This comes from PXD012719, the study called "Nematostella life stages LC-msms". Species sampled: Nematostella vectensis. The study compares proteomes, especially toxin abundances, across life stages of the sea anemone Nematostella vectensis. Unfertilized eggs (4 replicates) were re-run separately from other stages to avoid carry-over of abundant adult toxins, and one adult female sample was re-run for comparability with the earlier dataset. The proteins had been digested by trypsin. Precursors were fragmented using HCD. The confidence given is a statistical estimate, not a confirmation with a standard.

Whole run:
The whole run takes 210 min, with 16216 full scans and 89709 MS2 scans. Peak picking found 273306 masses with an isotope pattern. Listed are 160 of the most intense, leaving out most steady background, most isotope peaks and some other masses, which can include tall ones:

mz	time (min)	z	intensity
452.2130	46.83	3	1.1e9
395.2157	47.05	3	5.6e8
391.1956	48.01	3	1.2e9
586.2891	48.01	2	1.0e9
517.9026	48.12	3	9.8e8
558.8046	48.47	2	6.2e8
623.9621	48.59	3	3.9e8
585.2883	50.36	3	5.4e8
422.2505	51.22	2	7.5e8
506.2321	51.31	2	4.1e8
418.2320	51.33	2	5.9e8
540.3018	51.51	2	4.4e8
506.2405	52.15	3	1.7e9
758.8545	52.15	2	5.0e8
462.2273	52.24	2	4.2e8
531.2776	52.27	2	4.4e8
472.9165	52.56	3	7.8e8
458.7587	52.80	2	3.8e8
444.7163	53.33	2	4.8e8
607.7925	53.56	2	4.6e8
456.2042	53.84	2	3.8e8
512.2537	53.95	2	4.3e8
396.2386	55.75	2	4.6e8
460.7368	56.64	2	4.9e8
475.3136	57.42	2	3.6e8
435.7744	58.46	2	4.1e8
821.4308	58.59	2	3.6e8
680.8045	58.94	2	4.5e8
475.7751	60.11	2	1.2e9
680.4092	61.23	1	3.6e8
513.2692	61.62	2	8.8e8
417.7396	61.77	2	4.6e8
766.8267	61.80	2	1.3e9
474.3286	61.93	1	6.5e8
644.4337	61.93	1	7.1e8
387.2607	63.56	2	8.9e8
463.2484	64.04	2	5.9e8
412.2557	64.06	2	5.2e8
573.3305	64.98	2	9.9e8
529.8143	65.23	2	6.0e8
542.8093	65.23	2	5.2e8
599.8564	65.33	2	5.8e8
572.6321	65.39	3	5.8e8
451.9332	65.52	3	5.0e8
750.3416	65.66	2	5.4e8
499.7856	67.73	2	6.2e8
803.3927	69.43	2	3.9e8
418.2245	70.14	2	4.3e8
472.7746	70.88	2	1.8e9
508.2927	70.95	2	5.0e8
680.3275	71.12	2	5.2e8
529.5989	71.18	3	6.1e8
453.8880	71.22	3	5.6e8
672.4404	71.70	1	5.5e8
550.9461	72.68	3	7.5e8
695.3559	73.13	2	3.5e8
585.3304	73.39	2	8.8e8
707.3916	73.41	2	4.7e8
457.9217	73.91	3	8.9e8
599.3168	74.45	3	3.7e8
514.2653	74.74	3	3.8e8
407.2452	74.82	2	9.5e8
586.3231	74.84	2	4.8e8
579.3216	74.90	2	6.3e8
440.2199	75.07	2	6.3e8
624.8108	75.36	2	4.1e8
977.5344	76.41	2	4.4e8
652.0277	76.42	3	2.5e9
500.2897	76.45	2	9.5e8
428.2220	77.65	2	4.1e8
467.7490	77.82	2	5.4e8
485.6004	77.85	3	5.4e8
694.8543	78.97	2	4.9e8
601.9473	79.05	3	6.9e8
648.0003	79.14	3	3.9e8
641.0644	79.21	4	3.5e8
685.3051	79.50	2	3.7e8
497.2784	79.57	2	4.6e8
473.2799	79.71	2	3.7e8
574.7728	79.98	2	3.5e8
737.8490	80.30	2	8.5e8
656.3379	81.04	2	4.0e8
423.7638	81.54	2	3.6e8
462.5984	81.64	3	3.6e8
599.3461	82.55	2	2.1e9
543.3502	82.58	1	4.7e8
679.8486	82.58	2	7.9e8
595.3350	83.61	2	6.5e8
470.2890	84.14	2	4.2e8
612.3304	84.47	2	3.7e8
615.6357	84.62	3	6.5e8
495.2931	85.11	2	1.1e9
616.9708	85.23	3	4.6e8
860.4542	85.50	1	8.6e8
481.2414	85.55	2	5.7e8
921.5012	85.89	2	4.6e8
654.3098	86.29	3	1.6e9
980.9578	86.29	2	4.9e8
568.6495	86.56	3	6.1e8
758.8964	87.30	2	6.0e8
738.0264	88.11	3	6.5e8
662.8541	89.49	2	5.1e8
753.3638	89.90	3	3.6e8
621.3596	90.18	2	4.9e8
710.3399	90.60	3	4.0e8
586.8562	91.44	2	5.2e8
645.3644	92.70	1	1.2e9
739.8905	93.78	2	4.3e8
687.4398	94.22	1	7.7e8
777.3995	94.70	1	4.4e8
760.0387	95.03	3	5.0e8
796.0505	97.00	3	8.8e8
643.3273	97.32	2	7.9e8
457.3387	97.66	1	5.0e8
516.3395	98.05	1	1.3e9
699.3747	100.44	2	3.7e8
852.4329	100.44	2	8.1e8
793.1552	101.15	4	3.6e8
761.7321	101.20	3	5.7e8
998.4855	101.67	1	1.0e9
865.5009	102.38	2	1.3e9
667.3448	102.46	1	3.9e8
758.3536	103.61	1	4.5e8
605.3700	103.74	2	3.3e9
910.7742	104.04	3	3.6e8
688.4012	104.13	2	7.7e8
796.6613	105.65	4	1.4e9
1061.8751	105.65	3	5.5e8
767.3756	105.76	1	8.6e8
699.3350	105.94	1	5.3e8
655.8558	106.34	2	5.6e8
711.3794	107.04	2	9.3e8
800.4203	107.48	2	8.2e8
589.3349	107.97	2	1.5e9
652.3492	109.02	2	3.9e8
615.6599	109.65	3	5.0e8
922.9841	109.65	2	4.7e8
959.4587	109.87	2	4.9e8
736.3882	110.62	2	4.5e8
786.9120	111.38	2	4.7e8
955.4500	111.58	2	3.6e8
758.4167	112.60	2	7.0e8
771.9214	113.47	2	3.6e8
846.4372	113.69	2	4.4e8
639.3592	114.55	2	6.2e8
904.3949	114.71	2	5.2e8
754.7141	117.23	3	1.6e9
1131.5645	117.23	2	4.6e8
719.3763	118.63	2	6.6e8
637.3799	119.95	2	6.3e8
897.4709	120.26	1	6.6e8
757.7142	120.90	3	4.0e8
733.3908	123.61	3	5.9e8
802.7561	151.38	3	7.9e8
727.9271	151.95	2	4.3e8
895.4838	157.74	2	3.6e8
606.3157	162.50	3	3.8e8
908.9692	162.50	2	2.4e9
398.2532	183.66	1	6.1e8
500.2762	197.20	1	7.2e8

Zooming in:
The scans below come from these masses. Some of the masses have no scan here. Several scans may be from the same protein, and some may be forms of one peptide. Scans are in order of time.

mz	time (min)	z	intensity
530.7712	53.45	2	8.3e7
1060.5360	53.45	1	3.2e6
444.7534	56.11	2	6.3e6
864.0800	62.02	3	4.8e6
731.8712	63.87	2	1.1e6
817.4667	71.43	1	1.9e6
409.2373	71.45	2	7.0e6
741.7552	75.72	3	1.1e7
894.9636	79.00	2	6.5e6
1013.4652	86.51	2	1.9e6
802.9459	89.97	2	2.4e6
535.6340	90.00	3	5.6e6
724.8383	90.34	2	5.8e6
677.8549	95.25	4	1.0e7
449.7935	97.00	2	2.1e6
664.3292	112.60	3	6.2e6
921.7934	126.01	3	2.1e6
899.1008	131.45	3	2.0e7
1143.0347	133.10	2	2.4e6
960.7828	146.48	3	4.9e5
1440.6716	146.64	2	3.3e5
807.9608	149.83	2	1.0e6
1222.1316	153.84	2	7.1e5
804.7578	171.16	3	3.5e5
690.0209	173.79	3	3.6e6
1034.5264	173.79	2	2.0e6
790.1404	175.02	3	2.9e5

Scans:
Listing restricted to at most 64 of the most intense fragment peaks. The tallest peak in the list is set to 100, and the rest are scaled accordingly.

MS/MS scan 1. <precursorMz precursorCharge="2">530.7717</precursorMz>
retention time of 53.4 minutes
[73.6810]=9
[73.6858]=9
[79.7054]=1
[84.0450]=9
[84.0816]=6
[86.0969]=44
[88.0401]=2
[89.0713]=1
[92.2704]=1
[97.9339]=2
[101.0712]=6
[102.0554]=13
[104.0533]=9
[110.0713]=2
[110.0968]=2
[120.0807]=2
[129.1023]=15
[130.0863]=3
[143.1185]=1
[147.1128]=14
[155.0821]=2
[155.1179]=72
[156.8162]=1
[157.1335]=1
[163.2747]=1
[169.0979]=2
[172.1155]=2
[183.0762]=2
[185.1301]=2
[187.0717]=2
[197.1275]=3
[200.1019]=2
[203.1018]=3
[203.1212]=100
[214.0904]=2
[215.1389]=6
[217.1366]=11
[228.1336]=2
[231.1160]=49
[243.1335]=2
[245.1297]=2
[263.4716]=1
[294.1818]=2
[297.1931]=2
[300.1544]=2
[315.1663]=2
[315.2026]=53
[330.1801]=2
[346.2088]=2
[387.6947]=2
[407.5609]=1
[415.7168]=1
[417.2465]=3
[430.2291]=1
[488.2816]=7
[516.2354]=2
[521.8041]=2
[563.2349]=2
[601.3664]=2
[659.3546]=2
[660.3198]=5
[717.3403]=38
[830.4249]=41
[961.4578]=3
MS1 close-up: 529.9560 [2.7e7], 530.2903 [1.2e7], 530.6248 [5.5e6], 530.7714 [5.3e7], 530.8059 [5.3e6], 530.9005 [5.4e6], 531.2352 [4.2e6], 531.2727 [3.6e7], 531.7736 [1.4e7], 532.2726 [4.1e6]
Matched peaks: 84.0450 -> immonium E-H2O, 84.0816 -> immonium K-NH3, 86.0969 -> immonium L/I, 88.0401 -> immonium D, 102.0554 -> immonium E, 104.0533 -> immonium M, 129.1023 -> y1-H2O, 130.0863 -> y1-NH3, 147.1128 -> y1, 169.0979 -> int PA, 187.0717 -> int GE, 203.1212 -> a2, 217.1366 -> int ML-CO, 231.1160 -> b2, 245.1297 -> int ML, 297.1931 -> y3-H2O, 300.1544 -> int LGE, 315.2026 -> y3, 415.7168 -> y8 2+, 430.2291 -> y4, 660.3198 -> y6, 717.3403 -> y7, 830.4249 -> y8, 961.4578 -> y9
Proposed peptide: VMLGETDPAK
Estimated confidence: high, 99%
Close rivals: none found
From: Nucleoside diphosphate kinase (NEMVEDRAFT_v1g169568, A7SE68)

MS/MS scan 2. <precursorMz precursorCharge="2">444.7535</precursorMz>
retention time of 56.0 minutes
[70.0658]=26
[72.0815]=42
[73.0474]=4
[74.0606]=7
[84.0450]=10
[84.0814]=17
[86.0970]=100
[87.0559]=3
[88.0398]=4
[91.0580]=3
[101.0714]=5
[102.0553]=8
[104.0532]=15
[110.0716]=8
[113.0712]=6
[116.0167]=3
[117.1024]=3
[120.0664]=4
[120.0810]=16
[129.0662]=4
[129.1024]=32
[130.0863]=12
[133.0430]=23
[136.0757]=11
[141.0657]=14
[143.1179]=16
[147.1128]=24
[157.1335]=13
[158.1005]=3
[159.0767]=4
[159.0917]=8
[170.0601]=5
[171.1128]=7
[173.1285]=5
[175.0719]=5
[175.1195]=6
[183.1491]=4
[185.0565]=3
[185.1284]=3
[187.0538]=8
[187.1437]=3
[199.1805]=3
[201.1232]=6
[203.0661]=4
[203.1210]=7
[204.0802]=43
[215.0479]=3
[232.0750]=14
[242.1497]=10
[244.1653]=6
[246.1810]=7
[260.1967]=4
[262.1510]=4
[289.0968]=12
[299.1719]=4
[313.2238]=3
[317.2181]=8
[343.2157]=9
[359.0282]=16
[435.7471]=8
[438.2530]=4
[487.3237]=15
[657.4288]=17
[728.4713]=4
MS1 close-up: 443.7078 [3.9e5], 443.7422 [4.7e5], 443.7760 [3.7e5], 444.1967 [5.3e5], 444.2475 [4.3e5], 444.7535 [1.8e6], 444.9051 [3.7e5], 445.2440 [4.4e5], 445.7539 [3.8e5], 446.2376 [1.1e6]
Matched peaks: 72.0815 -> immonium V, 84.0814 -> immonium K-NH3, 86.0970 -> immonium L/I, 101.0714 -> int AG-CO, 129.0662 -> int AG, 129.1024 -> y1-H2O, 130.0863 -> y1-NH3, 133.0430 -> a1, 143.1179 -> int GI-CO, 147.1128 -> y1, 157.1335 -> int IA-CO, 171.1128 -> int GI, 185.1284 -> int IA, 204.0802 -> a2, 232.0750 -> b2, 242.1497 -> int AGI, 244.1653 -> y5 2+, 246.1810 -> y2, 289.0968 -> b3, 299.1719 -> int AGIG, 317.2181 -> y3, 435.7471 -> prec-H2O 2+, 487.3237 -> y5, 657.4288 -> y7, 728.4713 -> y8
Proposed peptide: C[Carbamidomethyl]AGIGIAVK
Estimated confidence: high, 99%
Close rivals: none found
From: 3-hydroxyacyl-CoA dehydrogenase type-2 (NEMVEDRAFT_v1g163220, A7RVM2)

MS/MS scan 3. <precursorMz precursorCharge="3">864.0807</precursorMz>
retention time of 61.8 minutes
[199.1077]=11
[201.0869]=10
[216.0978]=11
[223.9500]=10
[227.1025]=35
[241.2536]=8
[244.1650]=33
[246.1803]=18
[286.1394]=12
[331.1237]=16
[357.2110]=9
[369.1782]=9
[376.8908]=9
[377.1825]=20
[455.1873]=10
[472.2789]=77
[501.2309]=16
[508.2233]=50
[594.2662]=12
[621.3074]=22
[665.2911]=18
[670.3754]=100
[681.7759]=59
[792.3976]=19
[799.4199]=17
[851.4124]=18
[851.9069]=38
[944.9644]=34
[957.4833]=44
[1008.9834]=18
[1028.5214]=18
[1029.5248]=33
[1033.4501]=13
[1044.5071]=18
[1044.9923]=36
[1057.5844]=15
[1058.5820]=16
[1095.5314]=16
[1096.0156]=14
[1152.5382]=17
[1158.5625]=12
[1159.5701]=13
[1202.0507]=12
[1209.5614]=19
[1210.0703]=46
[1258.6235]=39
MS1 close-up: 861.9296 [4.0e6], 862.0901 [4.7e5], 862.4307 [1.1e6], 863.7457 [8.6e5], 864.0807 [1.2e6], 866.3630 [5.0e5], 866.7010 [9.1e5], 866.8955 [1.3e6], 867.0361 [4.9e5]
Matched peaks: -
Proposed peptide: no reliable match

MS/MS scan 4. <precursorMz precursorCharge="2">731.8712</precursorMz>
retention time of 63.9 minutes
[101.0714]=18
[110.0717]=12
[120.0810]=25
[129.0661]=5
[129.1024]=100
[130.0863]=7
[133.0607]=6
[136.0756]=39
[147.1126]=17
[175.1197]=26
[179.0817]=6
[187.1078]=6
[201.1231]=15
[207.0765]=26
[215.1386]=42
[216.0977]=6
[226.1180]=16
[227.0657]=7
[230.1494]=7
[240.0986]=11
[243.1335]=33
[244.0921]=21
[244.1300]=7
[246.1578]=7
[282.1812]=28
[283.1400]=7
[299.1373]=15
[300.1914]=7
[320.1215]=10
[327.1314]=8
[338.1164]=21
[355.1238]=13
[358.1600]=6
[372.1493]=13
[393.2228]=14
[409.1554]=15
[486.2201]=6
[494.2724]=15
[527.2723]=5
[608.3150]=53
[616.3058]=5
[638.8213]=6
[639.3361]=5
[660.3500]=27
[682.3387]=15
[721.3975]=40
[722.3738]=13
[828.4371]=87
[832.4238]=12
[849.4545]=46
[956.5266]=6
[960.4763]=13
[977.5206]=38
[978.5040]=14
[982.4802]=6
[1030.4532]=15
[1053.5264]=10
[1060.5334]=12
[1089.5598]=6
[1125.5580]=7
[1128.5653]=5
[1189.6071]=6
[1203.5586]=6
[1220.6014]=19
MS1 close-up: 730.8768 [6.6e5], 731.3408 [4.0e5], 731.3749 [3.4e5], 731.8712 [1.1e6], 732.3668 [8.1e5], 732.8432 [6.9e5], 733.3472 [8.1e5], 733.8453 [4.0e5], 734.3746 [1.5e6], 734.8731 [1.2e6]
Matched peaks: 101.0714 -> immonium Q, 120.0810 -> immonium F, 175.1197 -> y1, 215.1386 -> a2, 243.1335 -> b2, 246.1578 -> y2, 358.1600 -> b3, 372.1493 -> int DQQ, 393.2228 -> y3, 486.2201 -> b4, 494.2724 -> y4, 608.3150 -> y5, 721.3975 -> y6, 832.4238 -> y7-NH3, 849.4545 -> y7, 960.4763 -> y8-NH3, 977.5206 -> y8, 1203.5586 -> y10-NH3, 1220.6014 -> y10
Proposed peptide: LEDQQQINTFAR
Estimated confidence: high, 99%
Close rivals: none found
From: Prefoldin subunit 4 (NEMVEDRAFT_v1g174565, A7SUS0)

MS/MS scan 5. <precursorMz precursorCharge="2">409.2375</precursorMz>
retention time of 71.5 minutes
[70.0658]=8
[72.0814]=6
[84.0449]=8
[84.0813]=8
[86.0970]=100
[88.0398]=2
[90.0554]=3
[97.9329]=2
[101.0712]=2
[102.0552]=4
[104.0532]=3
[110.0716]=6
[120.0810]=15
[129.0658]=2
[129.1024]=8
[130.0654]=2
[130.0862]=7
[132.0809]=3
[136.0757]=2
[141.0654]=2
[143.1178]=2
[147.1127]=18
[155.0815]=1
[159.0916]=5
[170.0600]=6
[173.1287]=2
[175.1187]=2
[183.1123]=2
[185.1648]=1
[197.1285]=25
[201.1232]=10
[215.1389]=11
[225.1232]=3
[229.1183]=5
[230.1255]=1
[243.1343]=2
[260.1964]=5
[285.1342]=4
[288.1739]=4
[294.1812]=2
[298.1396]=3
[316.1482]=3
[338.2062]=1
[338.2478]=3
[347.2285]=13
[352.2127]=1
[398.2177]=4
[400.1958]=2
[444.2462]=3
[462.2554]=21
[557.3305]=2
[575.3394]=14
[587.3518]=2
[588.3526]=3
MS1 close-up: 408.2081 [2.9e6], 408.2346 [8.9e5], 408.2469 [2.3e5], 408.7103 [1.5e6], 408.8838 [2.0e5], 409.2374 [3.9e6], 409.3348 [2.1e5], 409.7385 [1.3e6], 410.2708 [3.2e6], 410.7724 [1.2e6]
Matched peaks: 84.0449 -> immonium E-H2O, 84.0813 -> immonium K-NH3, 86.0970 -> immonium L/I, 88.0398 -> immonium D, 102.0552 -> a1, 129.1024 -> y1-H2O, 130.0862 -> y1-NH3, 147.1127 -> y1, 173.1287 -> int SL-CO, 183.1123 -> int SL-H2O, 201.1232 -> int SL, 215.1389 -> a2, 225.1232 -> b2-H2O, 229.1183 -> int LD, 243.1343 -> b2, 260.1964 -> y2, 288.1739 -> y5 2+, 298.1396 -> int LDS-H2O, 316.1482 -> int LDS, 338.2062 -> b3-H2O, 347.2285 -> y3, 444.2462 -> y4-H2O, 462.2554 -> y4, 557.3305 -> y5-H2O, 575.3394 -> y5
Proposed peptide: ELLDSLK
Estimated confidence: high, 98%
Close rivals: none found
From: Prefoldin subunit 4 (NEMVEDRAFT_v1g174565, A7SUS0)

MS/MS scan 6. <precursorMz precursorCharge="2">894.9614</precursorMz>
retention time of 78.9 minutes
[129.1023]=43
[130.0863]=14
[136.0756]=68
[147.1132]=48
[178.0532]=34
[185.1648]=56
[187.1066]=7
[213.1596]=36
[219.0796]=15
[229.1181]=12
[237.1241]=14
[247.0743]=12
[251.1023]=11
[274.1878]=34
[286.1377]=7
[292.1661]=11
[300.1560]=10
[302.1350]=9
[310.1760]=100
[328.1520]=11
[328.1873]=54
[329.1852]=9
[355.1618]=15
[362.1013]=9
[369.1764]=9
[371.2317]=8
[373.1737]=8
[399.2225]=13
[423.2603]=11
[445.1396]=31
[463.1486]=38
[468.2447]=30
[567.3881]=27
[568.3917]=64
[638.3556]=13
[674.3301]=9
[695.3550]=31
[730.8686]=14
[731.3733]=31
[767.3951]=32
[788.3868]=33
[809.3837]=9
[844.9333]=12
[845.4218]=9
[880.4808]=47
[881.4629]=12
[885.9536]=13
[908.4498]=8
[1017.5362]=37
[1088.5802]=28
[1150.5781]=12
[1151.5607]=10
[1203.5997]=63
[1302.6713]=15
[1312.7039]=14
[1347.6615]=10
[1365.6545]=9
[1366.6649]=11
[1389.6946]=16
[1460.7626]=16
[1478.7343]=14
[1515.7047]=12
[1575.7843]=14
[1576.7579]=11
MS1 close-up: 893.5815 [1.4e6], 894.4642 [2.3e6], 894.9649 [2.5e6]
Matched peaks: -
Proposed peptide: no reliable match

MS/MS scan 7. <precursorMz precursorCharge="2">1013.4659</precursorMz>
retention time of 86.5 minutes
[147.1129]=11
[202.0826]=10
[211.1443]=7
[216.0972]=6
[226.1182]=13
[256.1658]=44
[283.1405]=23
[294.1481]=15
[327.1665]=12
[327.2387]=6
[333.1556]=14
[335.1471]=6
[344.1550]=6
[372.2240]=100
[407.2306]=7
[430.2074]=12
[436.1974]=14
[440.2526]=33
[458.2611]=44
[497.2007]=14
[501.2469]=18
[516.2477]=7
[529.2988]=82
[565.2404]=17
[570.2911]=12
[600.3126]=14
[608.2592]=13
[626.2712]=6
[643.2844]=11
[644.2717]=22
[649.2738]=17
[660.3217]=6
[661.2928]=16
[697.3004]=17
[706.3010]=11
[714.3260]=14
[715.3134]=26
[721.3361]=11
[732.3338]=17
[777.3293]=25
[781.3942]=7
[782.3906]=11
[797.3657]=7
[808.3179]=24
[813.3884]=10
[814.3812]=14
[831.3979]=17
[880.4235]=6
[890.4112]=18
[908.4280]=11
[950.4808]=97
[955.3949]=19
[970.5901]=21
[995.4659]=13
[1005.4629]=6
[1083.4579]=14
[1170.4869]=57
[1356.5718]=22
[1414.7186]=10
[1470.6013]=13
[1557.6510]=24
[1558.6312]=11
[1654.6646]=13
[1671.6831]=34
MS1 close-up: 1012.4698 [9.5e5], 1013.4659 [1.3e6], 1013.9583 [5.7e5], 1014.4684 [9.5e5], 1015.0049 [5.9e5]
Matched peaks: 256.1658 -> b3, 335.1471 -> y2, 436.1974 -> y3, 565.2404 -> y4, 808.3179 -> y6, 955.3949 -> y7, 1083.4579 -> y8, 1170.4869 -> y9, 1356.5718 -> y10, 1470.6013 -> y11, 1557.6510 -> y12, 1654.6646 -> y13-NH3, 1671.6831 -> y13
Proposed peptide: AALVNSNWSQFNEETC[Carbamidomethyl]R
Estimated confidence: fairly high, 90%
Close rivals: none found
From: Peflin (NEMVEDRAFT_v1g114642, A7SE04)

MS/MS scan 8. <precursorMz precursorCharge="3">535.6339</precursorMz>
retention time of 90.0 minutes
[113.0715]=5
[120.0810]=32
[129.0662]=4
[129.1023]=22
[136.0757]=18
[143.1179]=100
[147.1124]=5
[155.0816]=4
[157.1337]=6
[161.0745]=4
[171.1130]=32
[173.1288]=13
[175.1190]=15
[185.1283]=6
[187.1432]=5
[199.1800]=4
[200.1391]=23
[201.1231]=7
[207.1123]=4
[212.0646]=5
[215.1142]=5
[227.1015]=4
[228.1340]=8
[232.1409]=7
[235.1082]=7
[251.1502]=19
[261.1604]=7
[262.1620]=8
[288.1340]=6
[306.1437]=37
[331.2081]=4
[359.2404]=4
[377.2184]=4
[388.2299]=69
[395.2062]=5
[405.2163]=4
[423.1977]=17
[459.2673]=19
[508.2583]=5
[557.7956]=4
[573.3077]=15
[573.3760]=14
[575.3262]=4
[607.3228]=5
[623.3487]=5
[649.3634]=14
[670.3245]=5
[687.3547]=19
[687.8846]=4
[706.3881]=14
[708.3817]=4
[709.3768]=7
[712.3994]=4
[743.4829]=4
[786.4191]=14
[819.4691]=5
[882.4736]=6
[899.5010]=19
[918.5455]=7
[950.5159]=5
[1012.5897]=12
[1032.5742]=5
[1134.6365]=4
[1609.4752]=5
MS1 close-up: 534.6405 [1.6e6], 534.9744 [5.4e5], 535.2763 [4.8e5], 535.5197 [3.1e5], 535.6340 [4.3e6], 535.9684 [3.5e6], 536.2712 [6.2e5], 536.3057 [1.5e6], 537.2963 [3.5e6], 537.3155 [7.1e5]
Matched peaks: 129.0662 -> int AG, 143.1179 -> a2, 171.1130 -> b2, 175.1190 -> y1, 200.1391 -> a3, 215.1142 -> y2-NH3, 228.1340 -> b3, 232.1409 -> y2, 251.1502 -> int IH, 331.2081 -> y3, 388.2299 -> y4, 423.1977 -> int GDIH, 459.2673 -> y5, 573.3077 -> y6, 575.3262 -> y11 2+, 623.3487 -> y12-NH3 2+, 670.3245 -> y7-NH3, 687.3547 -> y7, 706.3881 -> b7, 709.3768 -> y14-NH3 2+, 786.4191 -> y8, 819.4691 -> b8, 882.4736 -> y9-NH3, 899.5010 -> y9, 918.5455 -> b9, 1012.5897 -> y10, 1032.5742 -> b10
Proposed peptide: GLGDIHLLVNNAGVGR
Estimated confidence: high, 99%
Close rivals: none found
From: L-xylulose reductase (NEMVEDRAFT_v1g114632, A7SDX1)

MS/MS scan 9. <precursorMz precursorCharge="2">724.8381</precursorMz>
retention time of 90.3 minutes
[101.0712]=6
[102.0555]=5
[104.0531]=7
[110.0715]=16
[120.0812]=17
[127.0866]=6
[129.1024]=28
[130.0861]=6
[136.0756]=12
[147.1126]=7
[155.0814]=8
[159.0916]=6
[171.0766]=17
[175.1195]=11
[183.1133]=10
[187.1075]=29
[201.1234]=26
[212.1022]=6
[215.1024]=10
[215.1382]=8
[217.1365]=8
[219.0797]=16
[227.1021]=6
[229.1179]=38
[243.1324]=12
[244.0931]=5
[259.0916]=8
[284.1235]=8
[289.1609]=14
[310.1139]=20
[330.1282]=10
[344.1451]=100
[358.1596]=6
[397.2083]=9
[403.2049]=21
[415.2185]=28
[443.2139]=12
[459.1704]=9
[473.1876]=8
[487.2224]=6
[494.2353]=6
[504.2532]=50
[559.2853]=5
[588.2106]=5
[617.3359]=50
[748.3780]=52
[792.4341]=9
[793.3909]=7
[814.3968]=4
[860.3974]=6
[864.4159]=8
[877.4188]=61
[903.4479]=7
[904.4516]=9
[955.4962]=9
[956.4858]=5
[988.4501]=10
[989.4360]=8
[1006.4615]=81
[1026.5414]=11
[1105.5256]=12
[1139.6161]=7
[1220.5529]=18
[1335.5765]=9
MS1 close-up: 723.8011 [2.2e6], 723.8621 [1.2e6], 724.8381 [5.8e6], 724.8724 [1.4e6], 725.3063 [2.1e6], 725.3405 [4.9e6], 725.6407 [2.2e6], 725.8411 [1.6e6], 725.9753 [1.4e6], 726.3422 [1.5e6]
Matched peaks: 102.0555 -> immonium E, 104.0531 -> immonium M, 175.1195 -> y1, 187.1075 -> int DV-CO, 201.1234 -> a2, 215.1024 -> int DV, 215.1382 -> int LT, 229.1179 -> b2, 259.0916 -> int EE, 289.1609 -> y2, 330.1282 -> int DDV, 344.1451 -> b3, 358.1596 -> int VEE, 403.2049 -> y3, 415.2185 -> a4, 443.2139 -> b4, 459.1704 -> int DDVE, 473.1876 -> int DVEE, 487.2224 -> y4-NH3, 504.2532 -> y4, 617.3359 -> y5, 748.3780 -> y6, 860.3974 -> y7-NH3, 877.4188 -> y7, 988.4501 -> y8-H2O, 989.4360 -> y8-NH3, 1006.4615 -> y8, 1105.5256 -> y9, 1220.5529 -> y10, 1335.5765 -> y11
Proposed peptide: LDDVEEMLTNNR
Estimated confidence: high, 99%
Close rivals: none found
From: Complex I-49kD (NEMVEDRAFT_v1g110807, A7SAD2)

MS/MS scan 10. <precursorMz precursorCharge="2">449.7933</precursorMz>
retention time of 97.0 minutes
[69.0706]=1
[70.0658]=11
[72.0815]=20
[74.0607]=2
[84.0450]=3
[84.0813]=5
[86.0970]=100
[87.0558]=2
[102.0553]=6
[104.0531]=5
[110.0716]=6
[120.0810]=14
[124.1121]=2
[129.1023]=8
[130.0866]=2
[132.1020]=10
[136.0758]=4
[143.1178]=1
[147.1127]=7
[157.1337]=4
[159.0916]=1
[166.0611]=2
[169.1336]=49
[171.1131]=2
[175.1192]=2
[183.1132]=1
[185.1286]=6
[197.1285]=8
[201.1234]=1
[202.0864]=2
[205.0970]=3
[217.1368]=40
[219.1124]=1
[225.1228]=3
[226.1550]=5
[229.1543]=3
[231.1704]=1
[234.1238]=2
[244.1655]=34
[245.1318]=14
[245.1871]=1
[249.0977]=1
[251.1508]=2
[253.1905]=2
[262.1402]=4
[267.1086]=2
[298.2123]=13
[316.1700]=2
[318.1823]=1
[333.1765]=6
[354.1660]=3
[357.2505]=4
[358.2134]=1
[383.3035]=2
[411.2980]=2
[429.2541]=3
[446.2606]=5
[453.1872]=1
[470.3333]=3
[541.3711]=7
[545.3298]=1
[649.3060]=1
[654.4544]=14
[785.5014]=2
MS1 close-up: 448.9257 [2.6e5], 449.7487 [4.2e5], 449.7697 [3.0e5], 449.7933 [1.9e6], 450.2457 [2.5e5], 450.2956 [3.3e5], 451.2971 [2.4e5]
Matched peaks: 70.0658 -> immonium P, 84.0813 -> immonium K-NH3, 86.0970 -> immonium L/I, 104.0531 -> immonium M, 129.1023 -> y1-H2O, 130.0866 -> y1-NH3, 147.1127 -> y1, 157.1337 -> int LA-CO, 185.1286 -> int LA, 217.1368 -> a2, 226.1550 -> y2-H2O, 244.1655 -> y2, 245.1318 -> b2, 298.2123 -> int LAL, 316.1700 -> int MLA, 357.2505 -> y3, 358.2134 -> b3, 411.2980 -> int LALL, 429.2541 -> b4, 470.3333 -> y4, 541.3711 -> y5, 654.4544 -> y6, 785.5014 -> y7
Proposed peptide: LMLALLPK
Estimated confidence: high, 99%
Close rivals: none found
From: Nuclear pore complex protein Nup205 (NEMVEDRAFT_v1g137206, A7SXW2)

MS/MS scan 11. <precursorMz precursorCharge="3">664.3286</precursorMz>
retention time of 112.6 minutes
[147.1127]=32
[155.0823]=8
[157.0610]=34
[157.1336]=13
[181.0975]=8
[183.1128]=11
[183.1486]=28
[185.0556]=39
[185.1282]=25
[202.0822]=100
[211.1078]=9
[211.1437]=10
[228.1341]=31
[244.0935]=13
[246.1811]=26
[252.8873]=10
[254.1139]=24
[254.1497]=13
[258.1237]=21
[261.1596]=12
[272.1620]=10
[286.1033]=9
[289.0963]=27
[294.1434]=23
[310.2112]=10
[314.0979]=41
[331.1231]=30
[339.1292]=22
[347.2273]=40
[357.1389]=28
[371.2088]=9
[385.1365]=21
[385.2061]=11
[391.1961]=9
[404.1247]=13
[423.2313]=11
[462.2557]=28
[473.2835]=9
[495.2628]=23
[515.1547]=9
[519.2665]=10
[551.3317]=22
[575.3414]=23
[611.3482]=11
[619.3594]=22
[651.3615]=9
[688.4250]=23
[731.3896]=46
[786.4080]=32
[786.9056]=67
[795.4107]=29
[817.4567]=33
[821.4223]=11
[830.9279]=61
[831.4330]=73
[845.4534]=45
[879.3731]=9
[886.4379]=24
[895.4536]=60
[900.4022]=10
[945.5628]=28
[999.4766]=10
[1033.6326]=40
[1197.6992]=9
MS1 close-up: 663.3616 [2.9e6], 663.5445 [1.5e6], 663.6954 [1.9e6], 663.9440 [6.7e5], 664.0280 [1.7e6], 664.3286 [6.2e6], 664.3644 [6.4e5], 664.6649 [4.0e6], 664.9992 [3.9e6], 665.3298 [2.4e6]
Relative to scan 5, this peptide measures about 1173.50 Da heavier. Shared peaks include scan 5's y1, y3, y4 and y5.
Matched peaks: 147.1127 -> y1, 185.0556 -> b2-NH3, 202.0822 -> b2, 244.0935 -> int NE, 289.0963 -> int QC[Carbamidomethyl], 314.0979 -> b3-NH3, 331.1231 -> b3, 347.2273 -> y3, 385.1365 -> b4-NH3, 404.1247 -> int C[Carbamidomethyl]NE, 462.2557 -> y4, 473.2835 -> y8 2+, 575.3414 -> y5, 651.3615 -> y11 2+, 688.4250 -> y6, 731.3896 -> y12 2+, 786.4080 -> y13-H2O 2+, 786.9056 -> y13-NH3 2+, 795.4107 -> y13 2+, 817.4567 -> y7, 830.9279 -> y14 2+, 831.4330 -> y14 2+ 13C, 886.4379 -> y15-H2O 2+, 895.4536 -> y15 2+, 945.5628 -> y8
Proposed peptide: SNEAQC[Carbamidomethyl]NEIKELLDSLK
Estimated confidence: high, 99%
Close rivals: none found
From: Prefoldin subunit 4 (NEMVEDRAFT_v1g174565, A7SUS0)

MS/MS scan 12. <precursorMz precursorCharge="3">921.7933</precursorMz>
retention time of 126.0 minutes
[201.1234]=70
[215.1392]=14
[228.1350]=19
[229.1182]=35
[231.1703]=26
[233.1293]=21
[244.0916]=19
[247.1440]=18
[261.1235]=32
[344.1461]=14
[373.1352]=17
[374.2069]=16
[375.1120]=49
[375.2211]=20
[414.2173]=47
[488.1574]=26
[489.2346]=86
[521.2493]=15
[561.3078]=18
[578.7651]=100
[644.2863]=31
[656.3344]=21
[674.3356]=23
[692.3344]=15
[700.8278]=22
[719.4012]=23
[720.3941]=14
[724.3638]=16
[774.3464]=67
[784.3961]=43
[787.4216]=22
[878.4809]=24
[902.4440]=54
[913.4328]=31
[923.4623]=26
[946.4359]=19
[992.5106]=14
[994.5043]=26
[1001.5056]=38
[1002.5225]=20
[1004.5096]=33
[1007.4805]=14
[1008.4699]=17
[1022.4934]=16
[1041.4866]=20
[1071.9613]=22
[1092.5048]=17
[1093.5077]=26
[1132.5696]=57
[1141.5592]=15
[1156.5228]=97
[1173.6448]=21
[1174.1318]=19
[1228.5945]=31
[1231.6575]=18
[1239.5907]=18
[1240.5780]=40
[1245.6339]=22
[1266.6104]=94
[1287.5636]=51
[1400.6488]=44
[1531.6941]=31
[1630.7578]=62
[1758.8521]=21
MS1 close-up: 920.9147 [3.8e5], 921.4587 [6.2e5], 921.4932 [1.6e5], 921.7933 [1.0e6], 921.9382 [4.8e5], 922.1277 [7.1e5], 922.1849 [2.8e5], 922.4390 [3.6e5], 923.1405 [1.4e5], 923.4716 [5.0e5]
Matched peaks: -
Proposed peptide: no peptide assigned

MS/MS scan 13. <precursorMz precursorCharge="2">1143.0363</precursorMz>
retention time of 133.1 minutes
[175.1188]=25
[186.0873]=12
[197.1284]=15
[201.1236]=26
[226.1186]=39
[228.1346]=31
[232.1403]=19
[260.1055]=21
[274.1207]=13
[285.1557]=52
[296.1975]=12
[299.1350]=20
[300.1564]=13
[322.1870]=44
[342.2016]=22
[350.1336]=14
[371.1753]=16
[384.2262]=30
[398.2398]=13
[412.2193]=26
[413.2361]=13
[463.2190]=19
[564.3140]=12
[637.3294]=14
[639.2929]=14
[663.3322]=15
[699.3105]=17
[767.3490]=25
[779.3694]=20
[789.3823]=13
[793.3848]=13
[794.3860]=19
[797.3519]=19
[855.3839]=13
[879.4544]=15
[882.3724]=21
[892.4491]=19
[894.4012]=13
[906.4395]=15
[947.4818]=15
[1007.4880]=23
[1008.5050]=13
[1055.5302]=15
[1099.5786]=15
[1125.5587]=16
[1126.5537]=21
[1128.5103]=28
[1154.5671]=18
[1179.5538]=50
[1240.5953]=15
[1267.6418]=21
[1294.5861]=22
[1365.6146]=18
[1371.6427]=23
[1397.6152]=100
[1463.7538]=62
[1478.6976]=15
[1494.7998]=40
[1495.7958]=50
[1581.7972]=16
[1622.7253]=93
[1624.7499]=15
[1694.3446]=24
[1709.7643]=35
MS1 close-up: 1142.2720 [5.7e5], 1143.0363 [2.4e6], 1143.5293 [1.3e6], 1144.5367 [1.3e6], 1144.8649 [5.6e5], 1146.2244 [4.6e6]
Matched peaks: 175.1188 -> y1, 232.1403 -> y2, 300.1564 -> int LDA, 342.2016 -> b3, 350.1336 -> int DAY, 413.2361 -> b4, 463.2190 -> int LDAY, 639.2929 -> y5, 663.3322 -> b6, 699.3105 -> y12 2+, 767.3490 -> y6, 855.3839 -> y15 2+, 882.3724 -> y7, 1128.5103 -> y9, 1397.6152 -> y12, 1622.7253 -> y14, 1709.7643 -> y15
Proposed peptide: LLDAYSPQPGDFVDQFMEGR
Estimated confidence: high, 99%
Close rivals: none found
From: Nuclear pore complex protein Nup205 (NEMVEDRAFT_v1g137206, A7SXW2)

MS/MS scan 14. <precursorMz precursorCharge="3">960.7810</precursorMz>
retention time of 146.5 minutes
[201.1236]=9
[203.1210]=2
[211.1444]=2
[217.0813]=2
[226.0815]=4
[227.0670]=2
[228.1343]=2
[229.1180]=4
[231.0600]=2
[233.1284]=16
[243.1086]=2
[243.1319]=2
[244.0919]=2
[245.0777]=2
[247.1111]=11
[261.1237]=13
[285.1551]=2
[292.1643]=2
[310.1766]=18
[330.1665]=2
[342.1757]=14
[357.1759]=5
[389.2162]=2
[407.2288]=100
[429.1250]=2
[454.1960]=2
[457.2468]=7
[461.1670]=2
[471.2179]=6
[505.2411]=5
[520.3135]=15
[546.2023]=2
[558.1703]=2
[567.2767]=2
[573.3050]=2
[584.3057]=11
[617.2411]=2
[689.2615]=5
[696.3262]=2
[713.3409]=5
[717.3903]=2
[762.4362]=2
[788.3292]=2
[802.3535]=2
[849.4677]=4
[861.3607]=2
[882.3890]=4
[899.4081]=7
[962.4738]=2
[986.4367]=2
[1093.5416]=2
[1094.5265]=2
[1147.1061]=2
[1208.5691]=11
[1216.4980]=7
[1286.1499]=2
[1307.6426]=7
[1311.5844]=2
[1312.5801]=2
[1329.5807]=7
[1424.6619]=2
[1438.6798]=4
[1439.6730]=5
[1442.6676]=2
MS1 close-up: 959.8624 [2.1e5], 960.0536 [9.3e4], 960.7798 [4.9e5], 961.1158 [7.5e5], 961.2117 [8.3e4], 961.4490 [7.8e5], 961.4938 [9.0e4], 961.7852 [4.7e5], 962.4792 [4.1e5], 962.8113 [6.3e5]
Matched peaks: 201.1236 -> a2, 211.1444 -> int IP, 217.0813 -> int ES, 227.0670 -> int ED-H2O, 228.1343 -> int NL, 229.1180 -> b2, 231.0600 -> int DD, 233.1284 -> int PY-CO, 243.1086 -> int QN, 243.1319 -> int LE, 245.0777 -> int ED, 261.1237 -> int PY, 292.1643 -> y2-H2O, 310.1766 -> y2, 330.1665 -> int SEL, 357.1759 -> b3, 389.2162 -> y3-H2O, 407.2288 -> y3, 454.1960 -> b4-NH3, 461.1670 -> int MVDD, 471.2179 -> b4, 520.3135 -> y4, 567.2767 -> b5-NH3, 584.3057 -> b5, 696.3262 -> b6-NH3, 713.3409 -> b6, 762.4362 -> y6, 849.4677 -> y7, 882.3890 -> b8-NH3, 899.4081 -> b8, 986.4367 -> b9, 1093.5416 -> y9, 1208.5691 -> y10, 1216.4980 -> b11, 1307.6426 -> y11, 1311.5844 -> b12-H2O, 1312.5801 -> b12-H2O 13C, 1329.5807 -> b12, 1424.6619 -> b13-H2O, 1438.6798 -> y12, 1439.6730 -> y12 13C, 1442.6676 -> b13
Proposed peptide: DLQNLEDASDDLLMVDDESELIPYK
Estimated confidence: high, 99%
Close rivals: none found
From: Prefoldin subunit 4 (NEMVEDRAFT_v1g174565, A7SUS0)

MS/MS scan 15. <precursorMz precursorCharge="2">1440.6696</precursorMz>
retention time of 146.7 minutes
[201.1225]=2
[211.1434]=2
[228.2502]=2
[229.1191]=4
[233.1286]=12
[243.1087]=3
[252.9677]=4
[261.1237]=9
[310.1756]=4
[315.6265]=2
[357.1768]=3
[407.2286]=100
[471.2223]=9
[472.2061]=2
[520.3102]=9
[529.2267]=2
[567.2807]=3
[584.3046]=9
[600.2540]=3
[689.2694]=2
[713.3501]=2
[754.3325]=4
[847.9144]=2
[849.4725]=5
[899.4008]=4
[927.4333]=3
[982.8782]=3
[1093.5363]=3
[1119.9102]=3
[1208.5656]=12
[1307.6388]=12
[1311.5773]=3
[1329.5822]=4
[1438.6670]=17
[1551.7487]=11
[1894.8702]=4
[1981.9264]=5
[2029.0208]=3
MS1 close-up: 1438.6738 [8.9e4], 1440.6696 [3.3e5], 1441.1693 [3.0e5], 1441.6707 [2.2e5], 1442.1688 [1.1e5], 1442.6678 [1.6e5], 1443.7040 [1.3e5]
Same neutral mass as scan 14, at another charge and at about the same time. Recurring here: scan 14's y2, y3, y4, y7, y9, y10, y11 and y12.
Matched peaks: 201.1225 -> a2, 211.1434 -> int IP, 229.1191 -> b2, 233.1286 -> int PY-CO, 243.1087 -> int QN, 261.1237 -> int PY, 310.1756 -> y2, 357.1768 -> b3, 407.2286 -> y3, 471.2223 -> b4, 472.2061 -> int NLED, 520.3102 -> y4, 567.2807 -> b5-NH3, 584.3046 -> b5, 713.3501 -> b6, 849.4725 -> y7, 899.4008 -> b8, 1093.5363 -> y9, 1208.5656 -> y10, 1307.6388 -> y11, 1311.5773 -> b12-H2O, 1329.5822 -> b12, 1438.6670 -> y12, 1551.7487 -> y13, 1894.8702 -> y16, 1981.9264 -> y17
Proposed peptide: DLQNLEDASDDLLMVDDESELIPYK
Estimated confidence: high, 99%
Close rivals: none found
From: Prefoldin subunit 4 (NEMVEDRAFT_v1g174565, A7SUS0)

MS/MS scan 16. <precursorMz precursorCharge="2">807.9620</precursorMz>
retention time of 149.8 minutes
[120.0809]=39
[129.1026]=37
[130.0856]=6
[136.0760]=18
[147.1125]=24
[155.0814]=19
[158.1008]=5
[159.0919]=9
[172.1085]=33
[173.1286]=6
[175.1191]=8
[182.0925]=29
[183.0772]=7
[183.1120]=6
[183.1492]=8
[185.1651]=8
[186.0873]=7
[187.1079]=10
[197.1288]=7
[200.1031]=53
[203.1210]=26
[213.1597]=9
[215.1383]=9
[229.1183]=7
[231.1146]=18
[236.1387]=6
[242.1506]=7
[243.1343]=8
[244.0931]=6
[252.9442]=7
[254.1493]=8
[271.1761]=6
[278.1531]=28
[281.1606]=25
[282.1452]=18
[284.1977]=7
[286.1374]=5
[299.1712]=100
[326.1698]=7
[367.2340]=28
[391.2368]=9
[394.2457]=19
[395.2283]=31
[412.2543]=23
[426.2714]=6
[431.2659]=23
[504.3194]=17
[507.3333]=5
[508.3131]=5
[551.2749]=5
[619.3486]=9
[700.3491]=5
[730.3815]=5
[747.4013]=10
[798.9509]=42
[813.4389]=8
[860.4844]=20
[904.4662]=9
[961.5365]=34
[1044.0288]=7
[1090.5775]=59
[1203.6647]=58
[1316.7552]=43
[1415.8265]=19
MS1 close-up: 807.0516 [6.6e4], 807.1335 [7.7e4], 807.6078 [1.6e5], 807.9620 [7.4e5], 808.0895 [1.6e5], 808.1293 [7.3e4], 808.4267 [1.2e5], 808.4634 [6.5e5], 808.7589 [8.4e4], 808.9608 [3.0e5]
Matched peaks: 129.1026 -> y1-H2O, 130.0856 -> y1-NH3, 147.1125 -> y1, 172.1085 -> a2, 182.0925 -> b2-H2O, 183.0772 -> b2-NH3, 185.1651 -> int VI-CO, 197.1288 -> int TL-H2O, 200.1031 -> b2, 213.1597 -> int VI, 215.1383 -> int TL, 229.1183 -> int DL, 242.1506 -> int LQ, 243.1343 -> int LE, 244.0931 -> int QD, 271.1761 -> a3, 278.1531 -> y2, 281.1606 -> b3-H2O, 282.1452 -> b3-NH3, 284.1977 -> int AVI, 299.1712 -> b3, 391.2368 -> y3, 394.2457 -> b4-H2O, 395.2283 -> b4-NH3, 412.2543 -> b4, 504.3194 -> y4, 507.3333 -> b5-H2O, 508.3131 -> b5-NH3, 619.3486 -> y5, 730.3815 -> y6-NH3, 747.4013 -> y6, 798.9509 -> prec-H2O 2+, 860.4844 -> y7, 961.5365 -> y8, 1090.5775 -> y9, 1203.6647 -> y10, 1316.7552 -> y11, 1415.8265 -> y12
Proposed peptide: QAVILETLQDLLMK
Estimated confidence: high, 99%
Close rivals: none found
From: Nuclear pore complex protein Nup205 (NEMVEDRAFT_v1g137206, A7SXW2)

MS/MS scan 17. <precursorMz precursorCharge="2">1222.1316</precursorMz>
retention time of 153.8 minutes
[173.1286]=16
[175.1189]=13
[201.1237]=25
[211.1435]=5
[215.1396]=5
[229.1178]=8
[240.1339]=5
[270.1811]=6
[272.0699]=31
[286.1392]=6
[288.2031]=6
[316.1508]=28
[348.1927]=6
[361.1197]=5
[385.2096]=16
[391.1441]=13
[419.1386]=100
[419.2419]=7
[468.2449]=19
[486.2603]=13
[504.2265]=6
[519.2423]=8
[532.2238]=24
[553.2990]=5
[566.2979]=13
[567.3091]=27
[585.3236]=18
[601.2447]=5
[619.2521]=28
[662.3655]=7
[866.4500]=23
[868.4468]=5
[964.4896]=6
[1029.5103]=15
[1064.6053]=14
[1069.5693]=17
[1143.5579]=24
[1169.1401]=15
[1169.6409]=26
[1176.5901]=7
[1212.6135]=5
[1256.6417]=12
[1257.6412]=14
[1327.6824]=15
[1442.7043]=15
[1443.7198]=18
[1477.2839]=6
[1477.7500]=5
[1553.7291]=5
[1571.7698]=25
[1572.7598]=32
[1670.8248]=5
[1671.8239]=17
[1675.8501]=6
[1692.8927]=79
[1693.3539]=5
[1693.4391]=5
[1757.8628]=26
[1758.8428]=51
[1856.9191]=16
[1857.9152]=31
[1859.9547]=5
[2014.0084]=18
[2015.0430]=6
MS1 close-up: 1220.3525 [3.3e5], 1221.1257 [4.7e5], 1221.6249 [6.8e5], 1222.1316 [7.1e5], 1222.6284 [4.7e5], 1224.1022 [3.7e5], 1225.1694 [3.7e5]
Matched peaks: 173.1286 -> a2, 175.1189 -> y1, 201.1237 -> b2, 270.1811 -> int IGV, 286.1392 -> int DIG, 288.2031 -> y2, 316.1508 -> b3, 385.2096 -> int VDIG, 419.2419 -> y3, 468.2449 -> b5-H2O, 486.2603 -> b5, 567.3091 -> b6-H2O, 585.3236 -> b6, 662.3655 -> y6, 866.4500 -> y8, 1029.5103 -> y9, 1143.5579 -> y10, 1212.6135 -> prec-NH3 2+, 1256.6417 -> y11, 1257.6412 -> y11 13C, 1327.6824 -> y12, 1442.7043 -> y13, 1443.7198 -> y13 13C, 1553.7291 -> y14-H2O, 1571.7698 -> y14, 1572.7598 -> y14 13C, 1670.8248 -> y15, 1671.8239 -> y15 13C, 1757.8628 -> y16, 1856.9191 -> y17, 1857.9152 -> y17 13C
Proposed peptide: TVDIGVVSVEDALNYGFSGVMLR with an M+2 precursor
Estimated confidence: high, 99%
Close rivals: none found
From: Complex I-49kD (NEMVEDRAFT_v1g110807, A7SAD2)

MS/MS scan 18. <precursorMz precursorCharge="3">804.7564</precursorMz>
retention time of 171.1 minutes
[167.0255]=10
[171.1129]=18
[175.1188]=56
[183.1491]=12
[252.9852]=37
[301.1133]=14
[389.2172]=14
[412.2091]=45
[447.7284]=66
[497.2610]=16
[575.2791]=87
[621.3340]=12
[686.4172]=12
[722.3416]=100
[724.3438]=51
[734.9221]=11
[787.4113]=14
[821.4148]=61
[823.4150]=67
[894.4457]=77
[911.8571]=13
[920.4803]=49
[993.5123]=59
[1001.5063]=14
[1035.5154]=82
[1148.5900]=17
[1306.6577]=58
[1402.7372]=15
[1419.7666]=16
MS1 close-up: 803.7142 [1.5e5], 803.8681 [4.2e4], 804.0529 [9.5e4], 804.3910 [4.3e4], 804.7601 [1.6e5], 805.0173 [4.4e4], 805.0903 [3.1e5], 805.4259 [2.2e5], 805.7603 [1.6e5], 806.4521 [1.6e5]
Matched peaks: 171.1129 -> int VA, 175.1188 -> y1, 389.2172 -> y3, 412.2091 -> b8 2+, 447.7284 -> b9 2+, 497.2610 -> b10 2+, 575.2791 -> y5, 722.3416 -> y6, 724.3438 -> b7, 787.4113 -> b16-H2O 2+, 821.4148 -> y7, 823.4150 -> b8, 894.4457 -> b9, 920.4803 -> y8, 993.5123 -> b10, 1035.5154 -> y9, 1148.5900 -> y10, 1306.6577 -> y12, 1402.7372 -> y13-NH3, 1419.7666 -> y13
Proposed peptide: GHMLADVVAVIGTLDVVFGEVDR
Estimated confidence: high, 99%
Close rivals: none found
From: Complex I-49kD (NEMVEDRAFT_v1g110807, A7SAD2)

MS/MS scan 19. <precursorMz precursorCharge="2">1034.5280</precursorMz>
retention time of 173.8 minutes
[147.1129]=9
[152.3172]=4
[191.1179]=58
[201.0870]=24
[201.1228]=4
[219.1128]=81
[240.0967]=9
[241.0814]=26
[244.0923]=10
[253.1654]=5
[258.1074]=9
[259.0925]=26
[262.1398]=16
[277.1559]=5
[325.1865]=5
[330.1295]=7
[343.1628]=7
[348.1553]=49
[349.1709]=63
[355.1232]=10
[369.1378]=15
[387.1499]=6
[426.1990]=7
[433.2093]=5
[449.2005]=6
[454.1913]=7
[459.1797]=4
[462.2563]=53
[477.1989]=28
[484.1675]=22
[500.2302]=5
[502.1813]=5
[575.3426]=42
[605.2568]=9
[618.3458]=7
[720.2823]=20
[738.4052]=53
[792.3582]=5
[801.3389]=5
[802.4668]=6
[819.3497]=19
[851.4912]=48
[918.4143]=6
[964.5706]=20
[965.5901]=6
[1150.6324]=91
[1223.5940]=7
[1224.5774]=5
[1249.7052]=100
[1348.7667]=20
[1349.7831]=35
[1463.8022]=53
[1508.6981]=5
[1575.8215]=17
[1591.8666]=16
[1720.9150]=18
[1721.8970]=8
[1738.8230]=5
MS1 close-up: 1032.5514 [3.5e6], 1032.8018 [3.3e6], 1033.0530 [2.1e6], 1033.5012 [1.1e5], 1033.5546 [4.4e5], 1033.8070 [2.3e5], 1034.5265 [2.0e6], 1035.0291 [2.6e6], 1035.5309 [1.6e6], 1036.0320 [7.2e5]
Matched peaks: 147.1129 -> y1, 191.1179 -> a2, 201.0870 -> int AE, 201.1228 -> int LS, 219.1128 -> b2, 240.0967 -> int EQ-H2O, 241.0814 -> int EE-H2O, 244.0923 -> int QD, 258.1074 -> int EQ, 259.0925 -> int EE, 262.1398 -> y2, 277.1559 -> int LY, 330.1295 -> int AEE, 343.1628 -> int QDV, 348.1553 -> b3, 349.1709 -> y3, 369.1378 -> int EEQ-H2O, 387.1499 -> int EEQ, 449.2005 -> a4, 462.2563 -> y4, 477.1989 -> b4, 502.1813 -> int EEQD, 575.3426 -> y5, 605.2568 -> b5, 720.2823 -> b6, 738.4052 -> y6, 801.3389 -> b7-H2O, 819.3497 -> b7, 851.4912 -> y7, 918.4143 -> b8, 964.5706 -> y8, 1150.6324 -> y10, 1249.7052 -> y11, 1348.7667 -> y12, 1463.8022 -> y13, 1591.8666 -> y14, 1720.9150 -> y15
Proposed peptide: FAEEQDVVDAILYLLSDK
Estimated confidence: high, 99%
Close rivals: none found
From: L-xylulose reductase (NEMVEDRAFT_v1g114632, A7SDX1)

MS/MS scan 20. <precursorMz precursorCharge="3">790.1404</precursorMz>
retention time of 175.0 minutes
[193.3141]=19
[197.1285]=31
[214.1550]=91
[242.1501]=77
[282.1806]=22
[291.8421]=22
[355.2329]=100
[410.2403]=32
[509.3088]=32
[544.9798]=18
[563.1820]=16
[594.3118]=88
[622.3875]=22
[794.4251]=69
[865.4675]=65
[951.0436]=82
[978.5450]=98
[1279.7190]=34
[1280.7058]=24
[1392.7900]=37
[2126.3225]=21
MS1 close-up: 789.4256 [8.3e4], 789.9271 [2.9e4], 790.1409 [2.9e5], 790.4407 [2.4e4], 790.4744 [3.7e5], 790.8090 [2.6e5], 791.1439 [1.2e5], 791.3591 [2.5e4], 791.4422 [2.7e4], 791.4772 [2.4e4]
Matched peaks: 214.1550 -> a2, 242.1501 -> b2, 282.1806 -> int LPA, 355.2329 -> b3, 410.2403 -> int PALQ, 509.3088 -> int PALQV, 594.3118 -> y5, 622.3875 -> int PALQVI, 794.4251 -> y7, 865.4675 -> y8, 951.0436 -> y18 2+, 978.5450 -> y9, 1279.7190 -> y12, 1392.7900 -> y13
Proposed peptide: QLLLPALQVISTILASLGPQHR
Estimated confidence: fairly high, 90%
Close rivals: none found
From: Nuclear pore complex protein Nup205 (NEMVEDRAFT_v1g137206, A7SXW2)

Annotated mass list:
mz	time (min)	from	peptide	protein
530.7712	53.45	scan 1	VMLGETDPAK	Nucleoside diphosphate kinase (A7SE68)
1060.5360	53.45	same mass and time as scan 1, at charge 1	VMLGETDPAK	Nucleoside diphosphate kinase (A7SE68)
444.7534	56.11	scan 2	C[Carbamidomethyl]AGIGIAVK	3-hydroxyacyl-CoA dehydrogenase type-2 (A7RVM2)
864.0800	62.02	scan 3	unknown	-
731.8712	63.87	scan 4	LEDQQQINTFAR	Prefoldin subunit 4 (A7SUS0)
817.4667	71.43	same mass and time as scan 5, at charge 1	ELLDSLK	Prefoldin subunit 4 (A7SUS0)
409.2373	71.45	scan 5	ELLDSLK	Prefoldin subunit 4 (A7SUS0)
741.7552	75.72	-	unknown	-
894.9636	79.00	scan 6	unknown	-
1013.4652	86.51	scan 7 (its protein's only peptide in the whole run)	AALVNSNWSQFNEETC[Carbamidomethyl]R	Peflin (A7SE04) (rests on one peptide)
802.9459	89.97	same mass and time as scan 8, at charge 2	GLGDIHLLVNNAGVGR	L-xylulose reductase (A7SDX1)
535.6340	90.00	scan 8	GLGDIHLLVNNAGVGR	L-xylulose reductase (A7SDX1)
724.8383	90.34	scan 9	LDDVEEMLTNNR	Complex I-49kD (A7SAD2)
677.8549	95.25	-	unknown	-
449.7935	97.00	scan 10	LMLALLPK	Nuclear pore complex protein Nup205 (A7SXW2)
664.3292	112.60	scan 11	SNEAQC[Carbamidomethyl]NEIKELLDSLK	Prefoldin subunit 4 (A7SUS0)
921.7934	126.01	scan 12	unknown	-
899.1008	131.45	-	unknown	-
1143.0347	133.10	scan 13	LLDAYSPQPGDFVDQFMEGR	Nuclear pore complex protein Nup205 (A7SXW2)
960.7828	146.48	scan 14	DLQNLEDASDDLLMVDDESELIPYK	Prefoldin subunit 4 (A7SUS0)
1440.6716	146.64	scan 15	DLQNLEDASDDLLMVDDESELIPYK	Prefoldin subunit 4 (A7SUS0)
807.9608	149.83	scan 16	QAVILETLQDLLMK	Nuclear pore complex protein Nup205 (A7SXW2)
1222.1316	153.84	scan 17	TVDIGVVSVEDALNYGFSGVMLR with an M+2 precursor	Complex I-49kD (A7SAD2)
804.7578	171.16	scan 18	GHMLADVVAVIGTLDVVFGEVDR	Complex I-49kD (A7SAD2)
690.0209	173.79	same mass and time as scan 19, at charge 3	FAEEQDVVDAILYLLSDK	L-xylulose reductase (A7SDX1)
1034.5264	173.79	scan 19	FAEEQDVVDAILYLLSDK	L-xylulose reductase (A7SDX1)
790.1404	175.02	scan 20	QLLLPALQVISTILASLGPQHR	Nuclear pore complex protein Nup205 (A7SXW2)

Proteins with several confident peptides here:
- Scans 4, 5, 11, 14 and 15: 4 peptides of Prefoldin subunit 4 (NEMVEDRAFT_v1g174565, A7SUS0). These scans cover residues 19-30, 48-72 and 102-118 of its 136 residues.
- Scans 8 and 19: 2 peptides of L-xylulose reductase (NEMVEDRAFT_v1g114632, A7SDX1). These scans cover residues 73-88 and 209-226 of its 244 residues.
- Scans 9, 17 and 18: 3 peptides of Complex I-49kD (NEMVEDRAFT_v1g110807, A7SAD2). These scans cover residues 204-215, 221-243 and 390-412 of its 412 residues.
- Scans 10, 13, 16 and 20: 4 peptides of Nuclear pore complex protein Nup205 (NEMVEDRAFT_v1g137206, A7SXW2). These scans cover residues 758-777, 1326-1339, 1617-1638 and 1714-1721 of its 1957 residues.